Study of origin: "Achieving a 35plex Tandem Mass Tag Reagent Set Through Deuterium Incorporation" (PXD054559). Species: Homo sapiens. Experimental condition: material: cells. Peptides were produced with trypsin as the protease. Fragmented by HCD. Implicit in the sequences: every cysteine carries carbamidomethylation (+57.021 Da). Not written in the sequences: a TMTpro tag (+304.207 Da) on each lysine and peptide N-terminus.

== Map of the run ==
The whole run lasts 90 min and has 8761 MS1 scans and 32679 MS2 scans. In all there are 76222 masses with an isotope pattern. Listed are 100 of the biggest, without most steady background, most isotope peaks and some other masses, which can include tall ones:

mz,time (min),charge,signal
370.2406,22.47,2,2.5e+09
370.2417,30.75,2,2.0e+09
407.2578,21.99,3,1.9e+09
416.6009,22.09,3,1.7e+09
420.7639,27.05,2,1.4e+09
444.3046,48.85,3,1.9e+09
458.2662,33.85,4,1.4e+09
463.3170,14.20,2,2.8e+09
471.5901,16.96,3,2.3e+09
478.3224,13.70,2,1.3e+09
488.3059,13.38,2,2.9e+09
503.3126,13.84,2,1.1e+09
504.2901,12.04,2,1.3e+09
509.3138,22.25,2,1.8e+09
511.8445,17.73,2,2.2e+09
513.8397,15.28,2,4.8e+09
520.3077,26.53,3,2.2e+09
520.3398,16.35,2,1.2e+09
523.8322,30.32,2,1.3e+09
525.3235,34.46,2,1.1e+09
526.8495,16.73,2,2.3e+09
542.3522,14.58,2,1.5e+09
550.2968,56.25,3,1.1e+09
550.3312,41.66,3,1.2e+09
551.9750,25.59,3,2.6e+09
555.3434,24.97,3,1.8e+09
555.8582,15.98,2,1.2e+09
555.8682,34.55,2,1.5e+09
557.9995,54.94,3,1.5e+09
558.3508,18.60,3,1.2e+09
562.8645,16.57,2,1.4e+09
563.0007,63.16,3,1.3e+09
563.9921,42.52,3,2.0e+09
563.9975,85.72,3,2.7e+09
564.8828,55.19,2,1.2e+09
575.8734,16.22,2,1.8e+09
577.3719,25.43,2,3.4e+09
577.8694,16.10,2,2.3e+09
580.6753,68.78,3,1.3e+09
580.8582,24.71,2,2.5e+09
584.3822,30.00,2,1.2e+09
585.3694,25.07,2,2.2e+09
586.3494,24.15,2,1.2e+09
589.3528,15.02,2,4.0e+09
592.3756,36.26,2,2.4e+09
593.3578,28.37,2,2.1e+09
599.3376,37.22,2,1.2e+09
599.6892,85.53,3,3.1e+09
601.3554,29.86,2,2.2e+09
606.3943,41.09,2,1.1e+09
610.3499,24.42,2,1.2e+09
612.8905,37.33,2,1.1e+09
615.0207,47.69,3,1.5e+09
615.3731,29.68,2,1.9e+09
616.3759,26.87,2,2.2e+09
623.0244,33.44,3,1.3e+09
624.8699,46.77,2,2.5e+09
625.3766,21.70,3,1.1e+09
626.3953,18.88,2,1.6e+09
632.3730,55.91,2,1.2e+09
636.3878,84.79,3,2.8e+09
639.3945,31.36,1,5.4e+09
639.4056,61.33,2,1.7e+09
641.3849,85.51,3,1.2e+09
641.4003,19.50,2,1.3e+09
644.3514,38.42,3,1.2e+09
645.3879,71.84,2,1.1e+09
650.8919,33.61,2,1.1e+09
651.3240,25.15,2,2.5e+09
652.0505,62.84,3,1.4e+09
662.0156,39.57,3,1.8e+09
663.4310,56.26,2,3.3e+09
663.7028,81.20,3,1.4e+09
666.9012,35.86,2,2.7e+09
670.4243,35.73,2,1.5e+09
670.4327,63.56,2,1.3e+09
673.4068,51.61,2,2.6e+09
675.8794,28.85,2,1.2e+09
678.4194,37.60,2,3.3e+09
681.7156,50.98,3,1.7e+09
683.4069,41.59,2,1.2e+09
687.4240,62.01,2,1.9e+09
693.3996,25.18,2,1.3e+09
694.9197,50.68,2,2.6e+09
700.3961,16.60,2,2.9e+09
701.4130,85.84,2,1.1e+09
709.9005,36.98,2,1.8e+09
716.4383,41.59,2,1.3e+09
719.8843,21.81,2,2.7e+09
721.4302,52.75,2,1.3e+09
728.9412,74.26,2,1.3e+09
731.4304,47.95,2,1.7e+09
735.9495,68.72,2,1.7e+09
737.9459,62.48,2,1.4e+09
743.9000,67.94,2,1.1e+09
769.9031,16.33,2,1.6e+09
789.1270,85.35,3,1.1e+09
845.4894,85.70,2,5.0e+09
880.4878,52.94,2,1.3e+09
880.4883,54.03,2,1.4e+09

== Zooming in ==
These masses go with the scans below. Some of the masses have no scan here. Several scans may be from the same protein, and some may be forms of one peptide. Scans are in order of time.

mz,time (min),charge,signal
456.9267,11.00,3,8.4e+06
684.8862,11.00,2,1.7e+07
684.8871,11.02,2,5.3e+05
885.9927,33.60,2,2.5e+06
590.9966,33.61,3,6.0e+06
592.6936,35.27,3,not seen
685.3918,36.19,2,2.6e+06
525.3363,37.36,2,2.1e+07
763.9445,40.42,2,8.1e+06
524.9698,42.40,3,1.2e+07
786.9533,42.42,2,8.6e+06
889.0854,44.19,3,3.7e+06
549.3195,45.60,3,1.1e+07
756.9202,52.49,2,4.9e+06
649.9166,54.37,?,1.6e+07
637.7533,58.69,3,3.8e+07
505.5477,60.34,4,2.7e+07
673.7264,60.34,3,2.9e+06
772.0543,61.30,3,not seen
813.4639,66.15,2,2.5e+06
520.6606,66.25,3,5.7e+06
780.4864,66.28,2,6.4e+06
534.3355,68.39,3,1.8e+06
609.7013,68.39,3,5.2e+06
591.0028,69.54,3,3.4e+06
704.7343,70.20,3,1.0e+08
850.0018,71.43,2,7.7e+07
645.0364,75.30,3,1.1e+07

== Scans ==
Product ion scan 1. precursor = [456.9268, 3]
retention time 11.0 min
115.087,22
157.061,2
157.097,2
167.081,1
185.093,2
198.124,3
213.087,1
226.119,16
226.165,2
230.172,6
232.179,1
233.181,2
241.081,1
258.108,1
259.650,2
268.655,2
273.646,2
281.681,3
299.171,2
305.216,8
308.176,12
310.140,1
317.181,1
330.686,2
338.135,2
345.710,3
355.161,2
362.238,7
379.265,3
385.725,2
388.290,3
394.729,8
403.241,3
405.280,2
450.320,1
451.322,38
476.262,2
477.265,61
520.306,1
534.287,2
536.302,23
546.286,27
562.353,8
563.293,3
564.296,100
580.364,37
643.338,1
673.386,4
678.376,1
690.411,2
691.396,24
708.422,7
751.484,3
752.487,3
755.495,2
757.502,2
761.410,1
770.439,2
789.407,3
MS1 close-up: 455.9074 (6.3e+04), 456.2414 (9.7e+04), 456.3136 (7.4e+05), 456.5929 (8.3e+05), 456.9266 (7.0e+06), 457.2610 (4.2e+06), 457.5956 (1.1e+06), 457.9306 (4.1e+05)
Assigned peaks:
y1 451.322
y1(2+) 226.165
y2 580.364
y3 708.422
y4(2+) 403.241
b1 362.238
b2 477.265
b3 564.296
b5 789.407
y2-H2O 562.353
y2-H2O(2+) 281.681
y3-H2O 690.411
y3-NH3 691.396
y3-H2O(2+) 345.710
y4-NH3(2+) 394.729
b3-H2O 546.286
b4-H2O 643.338
a3 536.302
a5 761.410
SP-CO internal 157.097
SP-H2O internal 167.081
SP internal 185.093
PQ-CO internal 198.124
PQ internal 226.119
QE internal 258.108
PQE internal 355.161
intact tag 305.216
Peptide call: GDSPQEK
Conf.: confident

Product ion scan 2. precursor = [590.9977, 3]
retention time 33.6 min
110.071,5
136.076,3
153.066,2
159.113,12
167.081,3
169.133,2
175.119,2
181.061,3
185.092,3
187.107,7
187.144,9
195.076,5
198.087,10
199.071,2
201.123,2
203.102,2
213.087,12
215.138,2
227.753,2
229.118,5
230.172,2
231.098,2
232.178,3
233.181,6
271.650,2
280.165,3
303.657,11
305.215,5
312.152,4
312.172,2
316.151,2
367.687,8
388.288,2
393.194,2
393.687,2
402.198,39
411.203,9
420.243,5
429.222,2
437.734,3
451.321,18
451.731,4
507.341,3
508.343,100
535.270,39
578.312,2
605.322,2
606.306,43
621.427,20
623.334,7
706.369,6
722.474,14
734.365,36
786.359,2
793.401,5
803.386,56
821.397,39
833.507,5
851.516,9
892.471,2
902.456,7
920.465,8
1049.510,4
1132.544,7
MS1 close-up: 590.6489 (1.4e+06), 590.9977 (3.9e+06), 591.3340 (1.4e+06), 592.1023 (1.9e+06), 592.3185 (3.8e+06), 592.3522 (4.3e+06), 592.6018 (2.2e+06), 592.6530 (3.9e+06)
Assigned peaks:
y1 451.321
y2 508.343
y3 621.427
y4 722.474
y5 851.516
b1 420.243
b2 535.270
b3 606.306
b4 734.365
b5 821.397
b6 920.465
b7 1049.510
y5-H2O 833.507
b5-H2O 803.386
b6-H2O 902.456
b8-H2O 1132.544
a3 578.312
a4 706.369
a5 793.401
a6 892.471
SV-CO internal 159.113
SV internal 187.107
TL-CO internal 187.144
VE-CO internal 201.123
ET-CO internal 203.102
ET-H2O internal 213.087
TL internal 215.138
VE internal 229.118
ET internal 231.098
SVE internal 316.151
intact tag 305.215
Peptide call: DDAQSVETLGK
Conf.: confident

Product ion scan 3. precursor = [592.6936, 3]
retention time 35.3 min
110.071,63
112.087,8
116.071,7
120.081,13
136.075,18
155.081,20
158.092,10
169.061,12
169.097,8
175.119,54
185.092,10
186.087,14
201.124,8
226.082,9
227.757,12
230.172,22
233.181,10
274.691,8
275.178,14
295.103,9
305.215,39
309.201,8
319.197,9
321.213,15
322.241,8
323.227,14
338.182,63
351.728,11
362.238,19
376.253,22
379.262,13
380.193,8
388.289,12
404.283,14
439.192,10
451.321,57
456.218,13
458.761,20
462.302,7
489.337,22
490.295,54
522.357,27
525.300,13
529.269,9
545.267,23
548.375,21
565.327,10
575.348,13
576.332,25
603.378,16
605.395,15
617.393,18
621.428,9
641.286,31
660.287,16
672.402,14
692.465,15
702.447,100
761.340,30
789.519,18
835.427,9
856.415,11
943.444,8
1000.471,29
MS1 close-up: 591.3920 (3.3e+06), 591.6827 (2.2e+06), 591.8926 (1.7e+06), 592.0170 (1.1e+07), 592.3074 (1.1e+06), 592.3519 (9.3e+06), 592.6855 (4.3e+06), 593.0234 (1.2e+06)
Assigned peaks:
y1 451.321
y2 522.357
y4 692.465
y5 789.519
b1 376.253
b2 489.337
b3 617.393
intact tag 305.215
Peptide call: ALQQNGAPGIAK
Conf.: fairly confident

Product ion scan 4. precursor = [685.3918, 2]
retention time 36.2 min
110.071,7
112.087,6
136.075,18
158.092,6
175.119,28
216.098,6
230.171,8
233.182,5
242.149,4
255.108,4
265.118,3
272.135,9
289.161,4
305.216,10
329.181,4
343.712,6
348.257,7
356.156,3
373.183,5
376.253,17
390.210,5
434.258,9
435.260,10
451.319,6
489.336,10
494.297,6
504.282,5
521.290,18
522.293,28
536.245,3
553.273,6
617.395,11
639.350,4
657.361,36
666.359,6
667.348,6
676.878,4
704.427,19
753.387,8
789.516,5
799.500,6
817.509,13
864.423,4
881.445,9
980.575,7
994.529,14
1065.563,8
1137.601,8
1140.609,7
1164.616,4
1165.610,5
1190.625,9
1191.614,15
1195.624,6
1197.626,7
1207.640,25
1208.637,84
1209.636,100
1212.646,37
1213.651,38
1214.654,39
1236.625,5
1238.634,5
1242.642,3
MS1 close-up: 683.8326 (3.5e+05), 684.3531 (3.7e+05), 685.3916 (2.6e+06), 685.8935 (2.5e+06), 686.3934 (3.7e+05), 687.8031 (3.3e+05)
Assigned peaks:
y1 175.119
y2 289.161
y3 390.210
y4 553.273
y5 666.359
y6 753.387
y7 881.445
y8 994.529
b1 376.253
b2 489.336
b3 617.395
b4 704.427
b5 817.509
b6 980.575
y1-NH3 158.092
y2-NH3 272.135
y3-NH3 373.183
y4-NH3 536.245
y7-NH3 864.423
b5-H2O 799.500
a1 348.257
a5 789.516
precursor-NH3(2+) 676.878
LQS internal 329.181
imm(R-NH3) 112.087
imm(Y) 136.075
intact tag 305.216
Peptide call: ALQSLYTNR
Conf.: confident

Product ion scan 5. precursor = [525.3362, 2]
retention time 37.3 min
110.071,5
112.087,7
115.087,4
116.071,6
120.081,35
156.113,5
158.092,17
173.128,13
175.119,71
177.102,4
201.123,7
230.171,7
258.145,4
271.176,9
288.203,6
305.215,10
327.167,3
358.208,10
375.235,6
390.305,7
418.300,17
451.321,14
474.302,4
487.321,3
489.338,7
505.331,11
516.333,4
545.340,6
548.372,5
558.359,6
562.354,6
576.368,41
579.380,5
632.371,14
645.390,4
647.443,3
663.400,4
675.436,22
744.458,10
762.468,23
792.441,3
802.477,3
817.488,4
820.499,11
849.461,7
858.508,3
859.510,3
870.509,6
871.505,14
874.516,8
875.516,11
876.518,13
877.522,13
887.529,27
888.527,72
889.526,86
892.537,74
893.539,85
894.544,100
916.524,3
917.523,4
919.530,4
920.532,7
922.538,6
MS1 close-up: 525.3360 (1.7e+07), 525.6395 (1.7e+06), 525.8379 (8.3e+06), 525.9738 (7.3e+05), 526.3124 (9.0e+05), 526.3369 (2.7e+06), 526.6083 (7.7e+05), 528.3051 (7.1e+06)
Assigned peaks:
y1 175.119
y2 288.203
y3 375.235
y4 474.302
y5 545.340
y6 632.371
b1 418.300
b2 505.331
b3 576.368
b4 675.436
b5 762.468
y1-NH3 158.092
y2-NH3 271.176
y3-NH3 358.208
b2-H2O 487.321
b3-H2O 558.359
b5-H2O 744.458
a1 390.305
a3 548.372
a4 647.443
precursor-H2O(2+) 516.333
SAV internal 258.145
imm(R-NH3) 112.087
intact tag 305.215
Peptide call: LSAVSLR
Conf.: confident

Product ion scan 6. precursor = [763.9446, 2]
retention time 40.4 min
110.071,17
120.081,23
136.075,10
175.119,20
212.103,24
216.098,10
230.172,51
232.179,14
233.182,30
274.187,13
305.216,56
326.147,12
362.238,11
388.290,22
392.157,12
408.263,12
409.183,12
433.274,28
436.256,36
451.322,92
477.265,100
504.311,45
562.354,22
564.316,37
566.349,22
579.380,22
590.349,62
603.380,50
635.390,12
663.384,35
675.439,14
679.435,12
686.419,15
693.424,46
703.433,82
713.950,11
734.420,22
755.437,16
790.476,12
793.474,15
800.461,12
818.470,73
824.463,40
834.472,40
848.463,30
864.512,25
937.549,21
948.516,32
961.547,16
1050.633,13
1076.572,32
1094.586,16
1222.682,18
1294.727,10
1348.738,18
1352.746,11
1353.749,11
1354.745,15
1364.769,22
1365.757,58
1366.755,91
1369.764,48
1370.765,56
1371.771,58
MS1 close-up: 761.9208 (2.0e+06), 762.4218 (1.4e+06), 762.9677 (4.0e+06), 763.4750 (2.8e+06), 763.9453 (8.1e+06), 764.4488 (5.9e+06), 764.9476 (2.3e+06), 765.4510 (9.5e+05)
Assigned peaks:
y1 451.322
y2 566.349
y3 679.435
y4 793.474
y5 864.512
b1 436.256
b2 564.316
b3 663.384
b4 734.420
b5 848.463
b6 961.547
b7 1076.572
a1 408.263
a3 635.390
precursor-NH3(2+) 755.437
intact tag 305.216
Peptide call: MQVANIDK
Conf.: leaning
Not ruled out: QMVANVEK, doubtful
More than one peptide fits the precursor and some of the fragments.
Looks chimeric with: GDILMNQK, charge 2, m/z 763.95; its peaks: b2 477.265, y2 579.380, b3 590.349, y3 693.424, b4 703.433, y4 824.463, b5 834.472, y5 937.549, b6 948.516, y6 1050.633

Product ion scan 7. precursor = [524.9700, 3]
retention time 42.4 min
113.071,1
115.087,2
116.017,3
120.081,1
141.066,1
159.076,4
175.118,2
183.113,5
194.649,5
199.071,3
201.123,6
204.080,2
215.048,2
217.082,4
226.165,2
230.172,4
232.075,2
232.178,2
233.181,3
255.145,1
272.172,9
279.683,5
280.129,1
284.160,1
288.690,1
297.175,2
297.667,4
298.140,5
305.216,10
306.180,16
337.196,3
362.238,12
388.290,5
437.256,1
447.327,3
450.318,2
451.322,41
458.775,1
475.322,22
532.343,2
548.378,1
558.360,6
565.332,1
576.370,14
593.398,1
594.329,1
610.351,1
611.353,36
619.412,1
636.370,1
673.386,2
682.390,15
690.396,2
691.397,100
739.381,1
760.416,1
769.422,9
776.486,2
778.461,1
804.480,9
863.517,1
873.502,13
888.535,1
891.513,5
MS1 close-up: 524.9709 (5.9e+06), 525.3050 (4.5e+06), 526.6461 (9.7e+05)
Assigned peaks:
y1 451.322
y1(2+) 226.165
y2 611.353
y2(2+) 306.180
y3 682.390
y4 769.422
b1 362.238
b2 475.322
b3 576.370
b4 691.397
b5 804.480
b6 891.513
y2-NH3 594.329
y2-NH3(2+) 297.667
b3-H2O 558.360
b4-H2O 673.386
b6-H2O 873.502
a2 447.327
a3 548.378
a5 776.486
a6 863.517
SA-H2O internal 141.066
SA internal 159.076
LS-H2O internal 183.113
TD-H2O internal 199.071
LS internal 201.123
AC-CO internal 204.080
TD internal 217.082
AC internal 232.075
intact tag 305.216
Peptide call: GLTDLSACK
Conf.: confident

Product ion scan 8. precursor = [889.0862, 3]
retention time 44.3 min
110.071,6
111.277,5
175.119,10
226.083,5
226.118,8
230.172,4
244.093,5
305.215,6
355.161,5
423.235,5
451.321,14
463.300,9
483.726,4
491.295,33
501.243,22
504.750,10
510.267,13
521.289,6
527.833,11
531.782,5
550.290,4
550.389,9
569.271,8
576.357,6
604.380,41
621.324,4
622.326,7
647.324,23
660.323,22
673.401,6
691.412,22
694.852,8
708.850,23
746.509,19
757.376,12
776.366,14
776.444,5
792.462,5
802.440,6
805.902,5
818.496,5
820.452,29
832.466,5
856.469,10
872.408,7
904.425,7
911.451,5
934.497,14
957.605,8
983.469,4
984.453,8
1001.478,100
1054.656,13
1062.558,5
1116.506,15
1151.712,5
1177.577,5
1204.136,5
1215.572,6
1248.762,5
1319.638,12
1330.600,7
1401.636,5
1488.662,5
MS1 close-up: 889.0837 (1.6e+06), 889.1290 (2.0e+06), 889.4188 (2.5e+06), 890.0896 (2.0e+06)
Assigned peaks:
y1 175.119
y3 423.235
y4 510.267
y5 647.324
y6 776.366
y7 904.425
y8 1001.478
y8(2+) 501.243
y9 1116.506
y10 1215.572
y11 1330.600
y12 1401.636
y13 1488.662
b1 491.295
b2 604.380
b3 691.412
b4 820.452
b5 934.497
b6 1062.558
b7 1177.577
y8-H2O 983.469
y8-NH3 984.453
b3-H2O 673.401
b4-H2O 802.440
a1 463.300
a4 792.462
EN-H2O internal 226.083
PQ internal 226.118
EN internal 244.093
PQE internal 355.161
imm(H) 110.071
intact tag 305.215
Peptide call: WISENQDSADVDPQEHSFTR
Conf.: confident

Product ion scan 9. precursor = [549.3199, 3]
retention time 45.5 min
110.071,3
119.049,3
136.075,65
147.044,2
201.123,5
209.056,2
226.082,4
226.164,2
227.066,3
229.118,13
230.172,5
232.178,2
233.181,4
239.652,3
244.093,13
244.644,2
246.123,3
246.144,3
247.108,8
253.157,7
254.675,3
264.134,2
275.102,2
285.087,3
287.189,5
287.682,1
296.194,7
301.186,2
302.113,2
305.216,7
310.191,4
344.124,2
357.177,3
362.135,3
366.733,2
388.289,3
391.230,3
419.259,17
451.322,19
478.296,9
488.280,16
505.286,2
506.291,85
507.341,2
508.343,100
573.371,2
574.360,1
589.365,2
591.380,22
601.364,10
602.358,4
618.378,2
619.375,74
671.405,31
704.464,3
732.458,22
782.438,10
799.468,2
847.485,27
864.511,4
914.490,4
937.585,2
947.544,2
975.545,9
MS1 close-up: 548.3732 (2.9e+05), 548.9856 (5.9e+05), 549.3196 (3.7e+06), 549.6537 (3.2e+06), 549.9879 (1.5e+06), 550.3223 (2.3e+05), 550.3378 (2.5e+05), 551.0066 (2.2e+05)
Assigned peaks:
y1 451.322
y1(2+) 226.164
y2 508.343
y2(2+) 254.675
y3 671.405
y4 799.468
y5 914.490
b1 419.259
b2 506.291
b3 619.375
b4 732.458
b5 847.485
b6 975.545
y4-NH3 782.438
y6-H2O(2+) 505.286
b2-H2O 488.280
b3-H2O 601.364
a2 478.296
a3 591.380
a4 704.464
a6 947.544
SI internal 201.123
LD internal 229.118
DQ internal 244.093
LDQ internal 357.177
imm(Y) 136.075
intact tag 305.216
Peptide call: NSILDQYGK
Conf.: confident

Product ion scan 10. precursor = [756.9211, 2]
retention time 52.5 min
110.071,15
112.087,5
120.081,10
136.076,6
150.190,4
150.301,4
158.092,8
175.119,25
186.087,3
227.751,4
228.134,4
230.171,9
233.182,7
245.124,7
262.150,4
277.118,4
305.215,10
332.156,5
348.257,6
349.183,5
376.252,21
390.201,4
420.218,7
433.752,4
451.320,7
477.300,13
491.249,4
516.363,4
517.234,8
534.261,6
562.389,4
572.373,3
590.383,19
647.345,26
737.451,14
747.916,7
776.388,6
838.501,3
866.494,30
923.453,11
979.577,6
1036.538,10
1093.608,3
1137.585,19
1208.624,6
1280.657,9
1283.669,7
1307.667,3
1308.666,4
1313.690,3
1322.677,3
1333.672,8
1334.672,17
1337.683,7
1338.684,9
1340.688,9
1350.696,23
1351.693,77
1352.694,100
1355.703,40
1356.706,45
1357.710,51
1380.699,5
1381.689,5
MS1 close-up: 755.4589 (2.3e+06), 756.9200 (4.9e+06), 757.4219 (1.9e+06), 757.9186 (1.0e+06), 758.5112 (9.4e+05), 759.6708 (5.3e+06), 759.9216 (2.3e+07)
Assigned peaks:
y1 175.119
y2 262.150
y3 349.183
y4 420.218
y5 534.261
y6 647.345
y7 776.388
y8 923.453
y9 1036.538
y10 1137.585
b1 376.252
b2 477.300
b3 590.383
b4 737.451
b5 866.494
b6 979.577
b7 1093.608
y1-NH3 158.092
y2-NH3 245.124
y3-NH3 332.156
y5-NH3 517.234
b3-H2O 572.373
a1 348.257
a3 562.389
a5 838.501
precursor-H2O(2+) 747.916
IFE internal 390.201
TIFE internal 491.249
imm(R-NH3) 112.087
imm(F) 120.081
intact tag 305.215
Peptide call: ATIFEINASSR
Conf.: confident

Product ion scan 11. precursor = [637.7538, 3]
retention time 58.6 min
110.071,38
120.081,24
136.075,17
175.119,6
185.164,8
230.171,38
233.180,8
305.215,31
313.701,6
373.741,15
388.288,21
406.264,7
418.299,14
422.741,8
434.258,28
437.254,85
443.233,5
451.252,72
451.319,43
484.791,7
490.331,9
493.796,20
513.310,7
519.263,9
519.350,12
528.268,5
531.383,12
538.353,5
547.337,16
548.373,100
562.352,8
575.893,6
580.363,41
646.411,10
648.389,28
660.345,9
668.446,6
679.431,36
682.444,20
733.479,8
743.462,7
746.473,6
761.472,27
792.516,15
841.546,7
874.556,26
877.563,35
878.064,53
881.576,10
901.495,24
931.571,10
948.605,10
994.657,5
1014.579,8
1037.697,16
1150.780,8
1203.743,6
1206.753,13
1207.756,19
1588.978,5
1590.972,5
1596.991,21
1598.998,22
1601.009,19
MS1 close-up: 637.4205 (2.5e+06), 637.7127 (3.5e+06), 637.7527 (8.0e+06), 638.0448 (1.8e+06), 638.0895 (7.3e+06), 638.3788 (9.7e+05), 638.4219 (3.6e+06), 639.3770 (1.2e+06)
Assigned peaks:
y1 451.319
y2 548.373
y4 1037.697
y4(2+) 519.350
y5 1150.780
y5(2+) 575.893
b1 434.258
b2 547.337
b3 648.389
b4 761.472
b5 874.556
b6 931.571
b7(2+) 682.444
b4-H2O 743.462
a1 406.264
a4 733.479
intact tag 305.215
Peptide call: ELTLLGKPK
Conf.: confident

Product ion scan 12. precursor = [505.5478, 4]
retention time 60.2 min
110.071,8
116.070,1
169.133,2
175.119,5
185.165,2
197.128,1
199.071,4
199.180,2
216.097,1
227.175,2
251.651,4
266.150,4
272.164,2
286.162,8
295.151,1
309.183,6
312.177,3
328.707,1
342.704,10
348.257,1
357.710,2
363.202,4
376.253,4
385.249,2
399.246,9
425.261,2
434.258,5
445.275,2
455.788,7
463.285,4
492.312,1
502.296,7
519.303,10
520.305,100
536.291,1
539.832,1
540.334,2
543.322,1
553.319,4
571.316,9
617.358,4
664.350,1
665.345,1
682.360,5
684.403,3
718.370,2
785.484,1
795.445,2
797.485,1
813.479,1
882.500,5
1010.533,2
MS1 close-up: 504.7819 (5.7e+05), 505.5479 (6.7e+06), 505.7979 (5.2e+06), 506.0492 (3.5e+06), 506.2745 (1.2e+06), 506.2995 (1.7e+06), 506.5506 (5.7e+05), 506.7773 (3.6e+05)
Assigned peaks:
y1 175.119
y2 312.177
y3 425.261
y4 553.319
y5 682.360
y6 795.445
y8 1010.533
b1 434.258
b2 571.316
b2(2+) 286.162
b3 684.403
b3(2+) 342.704
b4 797.485
b4(2+) 399.246
b5(2+) 455.788
y2-NH3 295.151
y4-NH3 536.291
y5-H2O 664.350
y5-NH3 665.345
b7-H2O(2+) 539.832
a2 543.322
imm(H) 110.071
b7-H2O(2+) 13C 540.334
Peptide call: EHLILVSQLEQLHR
Conf.: confident

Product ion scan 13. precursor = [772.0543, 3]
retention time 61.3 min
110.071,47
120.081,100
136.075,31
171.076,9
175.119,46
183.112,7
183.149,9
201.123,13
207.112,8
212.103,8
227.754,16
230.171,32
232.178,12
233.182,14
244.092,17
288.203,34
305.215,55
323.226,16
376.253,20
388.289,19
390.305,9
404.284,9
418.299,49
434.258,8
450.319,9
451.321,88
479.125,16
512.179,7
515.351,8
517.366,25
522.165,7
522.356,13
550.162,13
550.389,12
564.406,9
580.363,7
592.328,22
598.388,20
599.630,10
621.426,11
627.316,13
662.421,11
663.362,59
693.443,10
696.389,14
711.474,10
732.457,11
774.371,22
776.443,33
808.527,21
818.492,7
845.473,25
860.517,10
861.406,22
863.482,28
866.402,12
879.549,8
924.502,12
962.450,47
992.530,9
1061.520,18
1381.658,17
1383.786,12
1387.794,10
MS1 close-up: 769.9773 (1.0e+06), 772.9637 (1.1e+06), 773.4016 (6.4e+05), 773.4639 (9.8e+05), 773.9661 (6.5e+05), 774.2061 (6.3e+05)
Assigned peaks:
y1 175.119
y2 288.203
y7 774.371
y8 861.406
y9 962.450
y10 1061.520
b1 376.253
b3 592.328
b4 663.362
b5 776.443
b6 863.482
b6-H2O 845.473
b7-H2O 992.530
imm(F) 120.081
intact tag 305.215
Peptide call: ASEALSFNEVTSGAQDDLR
Conf.: confident

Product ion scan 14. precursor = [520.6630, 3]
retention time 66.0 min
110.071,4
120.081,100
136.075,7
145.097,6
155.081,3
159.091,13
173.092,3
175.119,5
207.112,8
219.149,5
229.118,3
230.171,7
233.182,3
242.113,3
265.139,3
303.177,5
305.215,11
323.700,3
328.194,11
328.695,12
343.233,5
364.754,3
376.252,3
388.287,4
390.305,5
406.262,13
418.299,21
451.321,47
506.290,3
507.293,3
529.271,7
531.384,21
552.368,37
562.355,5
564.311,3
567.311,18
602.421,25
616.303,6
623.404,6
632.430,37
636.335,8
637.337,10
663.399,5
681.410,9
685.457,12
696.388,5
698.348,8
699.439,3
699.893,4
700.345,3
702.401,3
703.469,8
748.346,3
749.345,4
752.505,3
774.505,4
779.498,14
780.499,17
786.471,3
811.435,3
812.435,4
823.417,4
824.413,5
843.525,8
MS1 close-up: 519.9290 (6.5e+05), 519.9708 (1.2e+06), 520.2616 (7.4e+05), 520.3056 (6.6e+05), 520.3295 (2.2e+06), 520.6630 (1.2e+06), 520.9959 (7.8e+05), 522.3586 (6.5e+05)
Assigned peaks:
y1 451.321
y2 552.368
y3 699.439
y4 786.471
b1 418.299
b2 531.384
b3 602.421
b4 703.469
b5 774.505
y7-H2O(2+) 506.290
b4-H2O 685.457
b6-H2O 843.525
a1 390.305
AT-CO internal 145.097
AT-H2O internal 155.081
AT internal 173.092
imm(F) 120.081
intact tag 305.215
Peptide call: LLATASFTK
Conf.: confident
Looks chimeric with: FDMLMSPEGAR, charge 3, m/z 519.93; its peaks: y1 175.119, y3 303.177, y5 529.271, b2 567.311, y6 616.303, b3 698.348, b4 811.435

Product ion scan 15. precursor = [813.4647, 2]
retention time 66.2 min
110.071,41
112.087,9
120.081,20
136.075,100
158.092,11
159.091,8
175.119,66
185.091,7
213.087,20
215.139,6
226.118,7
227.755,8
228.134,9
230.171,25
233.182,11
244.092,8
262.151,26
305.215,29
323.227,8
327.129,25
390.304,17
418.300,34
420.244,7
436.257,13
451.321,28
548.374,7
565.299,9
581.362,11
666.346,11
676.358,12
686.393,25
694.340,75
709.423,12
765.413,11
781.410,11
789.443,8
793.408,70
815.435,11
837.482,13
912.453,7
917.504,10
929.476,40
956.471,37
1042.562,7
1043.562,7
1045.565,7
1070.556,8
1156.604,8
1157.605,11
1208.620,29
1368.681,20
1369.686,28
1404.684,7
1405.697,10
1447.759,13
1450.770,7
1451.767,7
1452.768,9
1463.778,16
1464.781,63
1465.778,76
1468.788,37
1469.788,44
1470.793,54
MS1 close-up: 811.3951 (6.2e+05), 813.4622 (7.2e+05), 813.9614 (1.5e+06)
Assigned peaks:
y1 175.119
y6 676.358
y7 789.443
y8 917.504
y9 1045.565
y10 1208.620
b1 418.300
b2 581.362
b3 709.423
b4 837.482
y1-NH3 158.092
a1 390.304
imm(R-NH3) 112.087
imm(Y) 136.075
intact tag 305.215
Peptide call: IYQQLSATLER
Conf.: confident
Looks chimeric with: MEEVYLPDNINEGQVQVR, charge 3, m/z 813.08; its peaks: b2 565.299, y6 686.393, b3 694.340, b4 793.408, y7 815.435, y8 929.476, b5 956.471, y9 1042.562, y10 1156.604, y12 1368.681

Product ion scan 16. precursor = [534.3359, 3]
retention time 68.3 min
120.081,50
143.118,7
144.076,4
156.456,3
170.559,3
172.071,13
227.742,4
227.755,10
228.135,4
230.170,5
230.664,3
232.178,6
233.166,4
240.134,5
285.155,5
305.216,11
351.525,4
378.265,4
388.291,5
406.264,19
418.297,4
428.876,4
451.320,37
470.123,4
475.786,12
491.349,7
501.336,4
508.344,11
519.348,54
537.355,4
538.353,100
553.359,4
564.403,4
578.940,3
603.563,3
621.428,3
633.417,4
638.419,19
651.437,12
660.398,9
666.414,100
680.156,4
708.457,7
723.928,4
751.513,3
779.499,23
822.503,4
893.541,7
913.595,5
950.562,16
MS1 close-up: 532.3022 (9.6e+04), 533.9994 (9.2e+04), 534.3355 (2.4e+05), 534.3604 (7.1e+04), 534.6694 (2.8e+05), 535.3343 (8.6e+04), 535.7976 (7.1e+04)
Assigned peaks:
y1 451.320
y2 538.353
y3 651.437
y4 708.457
y5 822.503
b1 406.264
b2 519.348
b3 666.414
b4 779.499
b5 893.541
b6 950.562
b2-H2O 501.336
a1 378.265
a2 491.349
a3 638.419
NG-CO internal 144.076
NG internal 172.071
IN internal 228.135
ING internal 285.155
imm(F) 120.081
intact tag 305.216
Peptide call: TLFINGISK
Conf.: confident

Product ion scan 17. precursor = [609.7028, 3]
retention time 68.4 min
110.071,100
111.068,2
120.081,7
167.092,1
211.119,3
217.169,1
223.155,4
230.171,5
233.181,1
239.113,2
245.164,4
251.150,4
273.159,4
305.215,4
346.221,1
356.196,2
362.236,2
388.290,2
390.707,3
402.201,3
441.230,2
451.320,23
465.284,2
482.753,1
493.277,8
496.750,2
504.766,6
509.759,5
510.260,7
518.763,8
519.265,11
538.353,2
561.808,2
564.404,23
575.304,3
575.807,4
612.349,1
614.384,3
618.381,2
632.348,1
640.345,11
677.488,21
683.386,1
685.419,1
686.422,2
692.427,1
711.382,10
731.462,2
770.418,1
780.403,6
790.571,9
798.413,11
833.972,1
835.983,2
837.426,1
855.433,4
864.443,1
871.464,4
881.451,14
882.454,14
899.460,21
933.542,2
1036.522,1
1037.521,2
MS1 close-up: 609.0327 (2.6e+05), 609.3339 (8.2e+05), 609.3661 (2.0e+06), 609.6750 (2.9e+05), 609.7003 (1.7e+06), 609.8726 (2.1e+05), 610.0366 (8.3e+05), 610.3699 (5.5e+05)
Assigned peaks:
y1 451.320
y2 564.404
y3 677.488
y4 790.571
b1 362.236
b2 493.277
b3 640.345
b4 711.382
b5 798.413
b6 899.460
b7 1036.522
b7(2+) 518.763
b8(2+) 575.304
b5-H2O 780.403
b6-H2O 881.451
b7-H2O(2+) 509.759
a2 465.284
a3 612.349
a4 683.386
a5 770.418
a6 871.464
TH-CO internal 211.119
HL-CO internal 223.155
TH internal 239.113
HL internal 251.150
imm(H) 110.071
imm(F) 120.081
intact tag 305.215
b7-H2O(2+) 13C 510.260
b7(2+) 13C 519.265
b8(2+) 13C 575.807
b6-H2O 13C 882.454
b7 13C 1037.521
Peptide call: GMFASTHLILK at M+1
Conf.: fairly confident

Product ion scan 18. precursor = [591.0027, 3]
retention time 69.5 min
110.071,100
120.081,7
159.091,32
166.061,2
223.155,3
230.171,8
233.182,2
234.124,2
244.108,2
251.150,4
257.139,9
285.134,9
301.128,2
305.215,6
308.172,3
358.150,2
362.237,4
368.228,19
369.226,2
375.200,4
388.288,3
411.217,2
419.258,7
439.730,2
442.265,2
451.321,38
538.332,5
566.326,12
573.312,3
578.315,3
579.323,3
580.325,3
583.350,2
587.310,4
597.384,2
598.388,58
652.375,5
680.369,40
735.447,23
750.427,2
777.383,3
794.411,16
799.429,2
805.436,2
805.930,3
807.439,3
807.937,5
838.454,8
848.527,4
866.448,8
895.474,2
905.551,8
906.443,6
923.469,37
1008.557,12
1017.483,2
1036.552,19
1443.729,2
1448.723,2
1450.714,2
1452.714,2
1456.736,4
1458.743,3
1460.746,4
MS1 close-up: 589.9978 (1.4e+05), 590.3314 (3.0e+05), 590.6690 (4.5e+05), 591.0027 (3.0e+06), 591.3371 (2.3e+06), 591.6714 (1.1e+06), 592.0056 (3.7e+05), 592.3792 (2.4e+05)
Assigned peaks:
y1 451.321
y2 598.388
y3 735.447
y3(2+) 368.228
y4 848.527
y5 905.551
b1 362.237
b2 419.258
b3 566.326
b4 680.369
b5 866.448
b6 923.469
b7 1036.552
b8(2+) 587.310
b6-NH3 906.443
a3 538.332
a4 652.375
a5 838.454
a6 895.474
a7 1008.557
LH-CO internal 223.155
WG internal 244.108
LH internal 251.150
HF-CO internal 257.139
HF internal 285.134
NW internal 301.128
GLH internal 308.172
NWG internal 358.150
imm(H) 110.071
imm(F) 120.081
imm(W) 159.091
intact tag 305.215
Peptide call: GGFNWGLHFK
Conf.: confident

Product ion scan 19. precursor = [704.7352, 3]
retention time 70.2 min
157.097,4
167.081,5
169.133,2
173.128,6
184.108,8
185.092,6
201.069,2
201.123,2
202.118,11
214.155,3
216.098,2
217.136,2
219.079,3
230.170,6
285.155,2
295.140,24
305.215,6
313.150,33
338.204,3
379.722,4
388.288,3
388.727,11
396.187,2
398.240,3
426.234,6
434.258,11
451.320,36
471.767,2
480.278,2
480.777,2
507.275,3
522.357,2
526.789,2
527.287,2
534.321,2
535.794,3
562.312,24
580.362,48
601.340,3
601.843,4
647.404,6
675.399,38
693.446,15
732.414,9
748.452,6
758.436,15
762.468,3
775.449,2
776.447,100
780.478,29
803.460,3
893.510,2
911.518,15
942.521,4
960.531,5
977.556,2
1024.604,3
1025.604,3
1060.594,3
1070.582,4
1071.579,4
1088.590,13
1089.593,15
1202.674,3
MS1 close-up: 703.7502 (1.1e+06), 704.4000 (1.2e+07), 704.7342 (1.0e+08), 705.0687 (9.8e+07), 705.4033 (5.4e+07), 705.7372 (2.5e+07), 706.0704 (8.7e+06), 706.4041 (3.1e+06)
Assigned peaks:
y1 451.320
y2 580.362
y3 693.446
y4 780.478
y5 911.518
y6 1024.604
b1 434.258
b2 562.312
b3 675.399
b4 776.447
b6 960.531
b7 1088.590
y4-H2O 762.468
y5-H2O 893.510
b4-H2O 758.436
b6-H2O 942.521
b7-H2O 1070.582
a2 534.321
a3 647.404
a4 748.452
a7 1060.594
PS-CO internal 157.097
PS-H2O internal 167.081
SL-CO internal 173.128
PS internal 185.092
MS-H2O internal 201.069
SL internal 201.123
SQ internal 216.098
MS internal 219.079
PSQ-H2O internal 295.140
PSQ internal 313.150
PSQI internal 426.234
intact tag 305.215
y6 13C 1025.604
b7-H2O 13C 1071.579
b7 13C 1089.593
Peptide call: EQLTPSQIMSLEK
Conf.: confident

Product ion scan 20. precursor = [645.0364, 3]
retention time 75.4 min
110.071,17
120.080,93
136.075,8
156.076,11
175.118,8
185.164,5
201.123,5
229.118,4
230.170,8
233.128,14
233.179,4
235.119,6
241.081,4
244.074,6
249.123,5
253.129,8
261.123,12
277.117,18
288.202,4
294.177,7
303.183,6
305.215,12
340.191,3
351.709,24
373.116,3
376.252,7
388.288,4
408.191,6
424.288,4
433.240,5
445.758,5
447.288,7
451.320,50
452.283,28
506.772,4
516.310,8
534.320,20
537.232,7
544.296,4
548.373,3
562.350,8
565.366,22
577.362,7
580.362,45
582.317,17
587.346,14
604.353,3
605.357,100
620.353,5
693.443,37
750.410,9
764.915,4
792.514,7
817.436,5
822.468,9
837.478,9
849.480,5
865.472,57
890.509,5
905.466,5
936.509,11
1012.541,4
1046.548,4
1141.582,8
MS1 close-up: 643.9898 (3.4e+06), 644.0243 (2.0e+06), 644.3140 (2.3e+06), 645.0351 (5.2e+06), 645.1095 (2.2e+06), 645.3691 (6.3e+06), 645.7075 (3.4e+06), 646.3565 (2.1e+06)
Assigned peaks:
y1 451.320
y2 580.362
y3 693.443
y4 792.514
b1 376.252
b2 447.288
b3 534.320
b4 605.357
b6 865.472
b7 1012.541
b8 1141.582
y2-H2O 562.350
b3-H2O 516.310
b4-H2O 587.346
a4 577.362
a6 837.478
EV-CO internal 201.123
EV internal 229.118
PY-CO internal 233.128
FE-CO internal 249.123
PY internal 261.123
FE internal 277.117
PYF internal 408.191
PYFE internal 537.232
imm(F) 120.080
imm(Y) 136.075
intact tag 305.215
Peptide call: AASAPYFEVLEK
Conf.: confident

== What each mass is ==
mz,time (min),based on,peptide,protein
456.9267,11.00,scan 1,GDSPQEK,TFAM
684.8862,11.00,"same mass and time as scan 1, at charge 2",GDSPQEK,TFAM
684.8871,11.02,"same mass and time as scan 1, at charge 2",GDSPQEK,TFAM
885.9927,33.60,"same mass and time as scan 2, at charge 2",DDAQSVETLGK,AHCTF1
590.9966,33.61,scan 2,DDAQSVETLGK,AHCTF1
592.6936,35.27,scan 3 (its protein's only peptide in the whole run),ALQQNGAPGIAK,ELOVL1 (rests on one peptide)
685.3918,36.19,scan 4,ALQSLYTNR,STAG1
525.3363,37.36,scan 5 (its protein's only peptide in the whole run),LSAVSLR,SNX17 (rests on one peptide)
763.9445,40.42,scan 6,MQVANIDK (uncertain),"SPG7, if the peptide is right"
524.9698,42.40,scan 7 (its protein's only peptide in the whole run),GLTDLSACK,NOP56 (rests on one peptide)
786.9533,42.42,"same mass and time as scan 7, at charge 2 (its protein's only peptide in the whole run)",GLTDLSACK,NOP56 (rests on one peptide)
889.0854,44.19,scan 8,WISENQDSADVDPQEHSFTR,HERC1
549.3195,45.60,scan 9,NSILDQYGK,AHCTF1
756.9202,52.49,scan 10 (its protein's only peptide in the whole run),ATIFEINASSR,DDX54 (rests on one peptide)
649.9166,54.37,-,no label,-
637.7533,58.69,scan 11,ELTLLGKPK,TFAM
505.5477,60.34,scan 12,EHLILVSQLEQLHR,TUBGCP2
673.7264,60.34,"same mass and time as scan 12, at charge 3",EHLILVSQLEQLHR,TUBGCP2
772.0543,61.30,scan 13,ASEALSFNEVTSGAQDDLR,SPG7
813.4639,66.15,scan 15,IYQQLSATLER,HERC1
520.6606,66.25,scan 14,LLATASFTK,AHCTF1
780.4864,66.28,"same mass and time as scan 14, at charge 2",LLATASFTK,AHCTF1
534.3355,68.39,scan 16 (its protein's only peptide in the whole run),TLFINGISK,TMEM63B (rests on one peptide)
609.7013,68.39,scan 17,GMFASTHLILK at M+1,-
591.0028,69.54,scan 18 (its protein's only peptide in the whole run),GGFNWGLHFK,GALNT11 (rests on one peptide)
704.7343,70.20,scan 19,EQLTPSQIMSLEK,TFAM
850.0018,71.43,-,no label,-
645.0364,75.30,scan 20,AASAPYFEVLEK,TUBGCP2

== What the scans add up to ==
- Scans 1, 11 and 19: 3 peptides of Transcription factor A, mitochondrial (TFAM, Q00059). These scans cover residues 119-131, 148-156 and 175-181 of its 246 residues.
- Scans 2, 9 and 14: 3 peptides of Protein ELYS (AHCTF1, Q8WYP5). These scans cover residues 994-1002, 2084-2092 and 2177-2187 of its 2266 residues.
- Scans 8 and 15: 2 peptides of Probable E3 ubiquitin-protein ligase HERC1 (HERC1, Q15751). These scans cover residues 1326-1345 and 1728-1738 of its 4861 residues.
- Scans 12 and 20: 2 peptides of Gamma-tubulin complex component 2 (TUBGCP2, Q9BSJ2). These scans cover residues 302-315 and 382-393 of its 902 residues.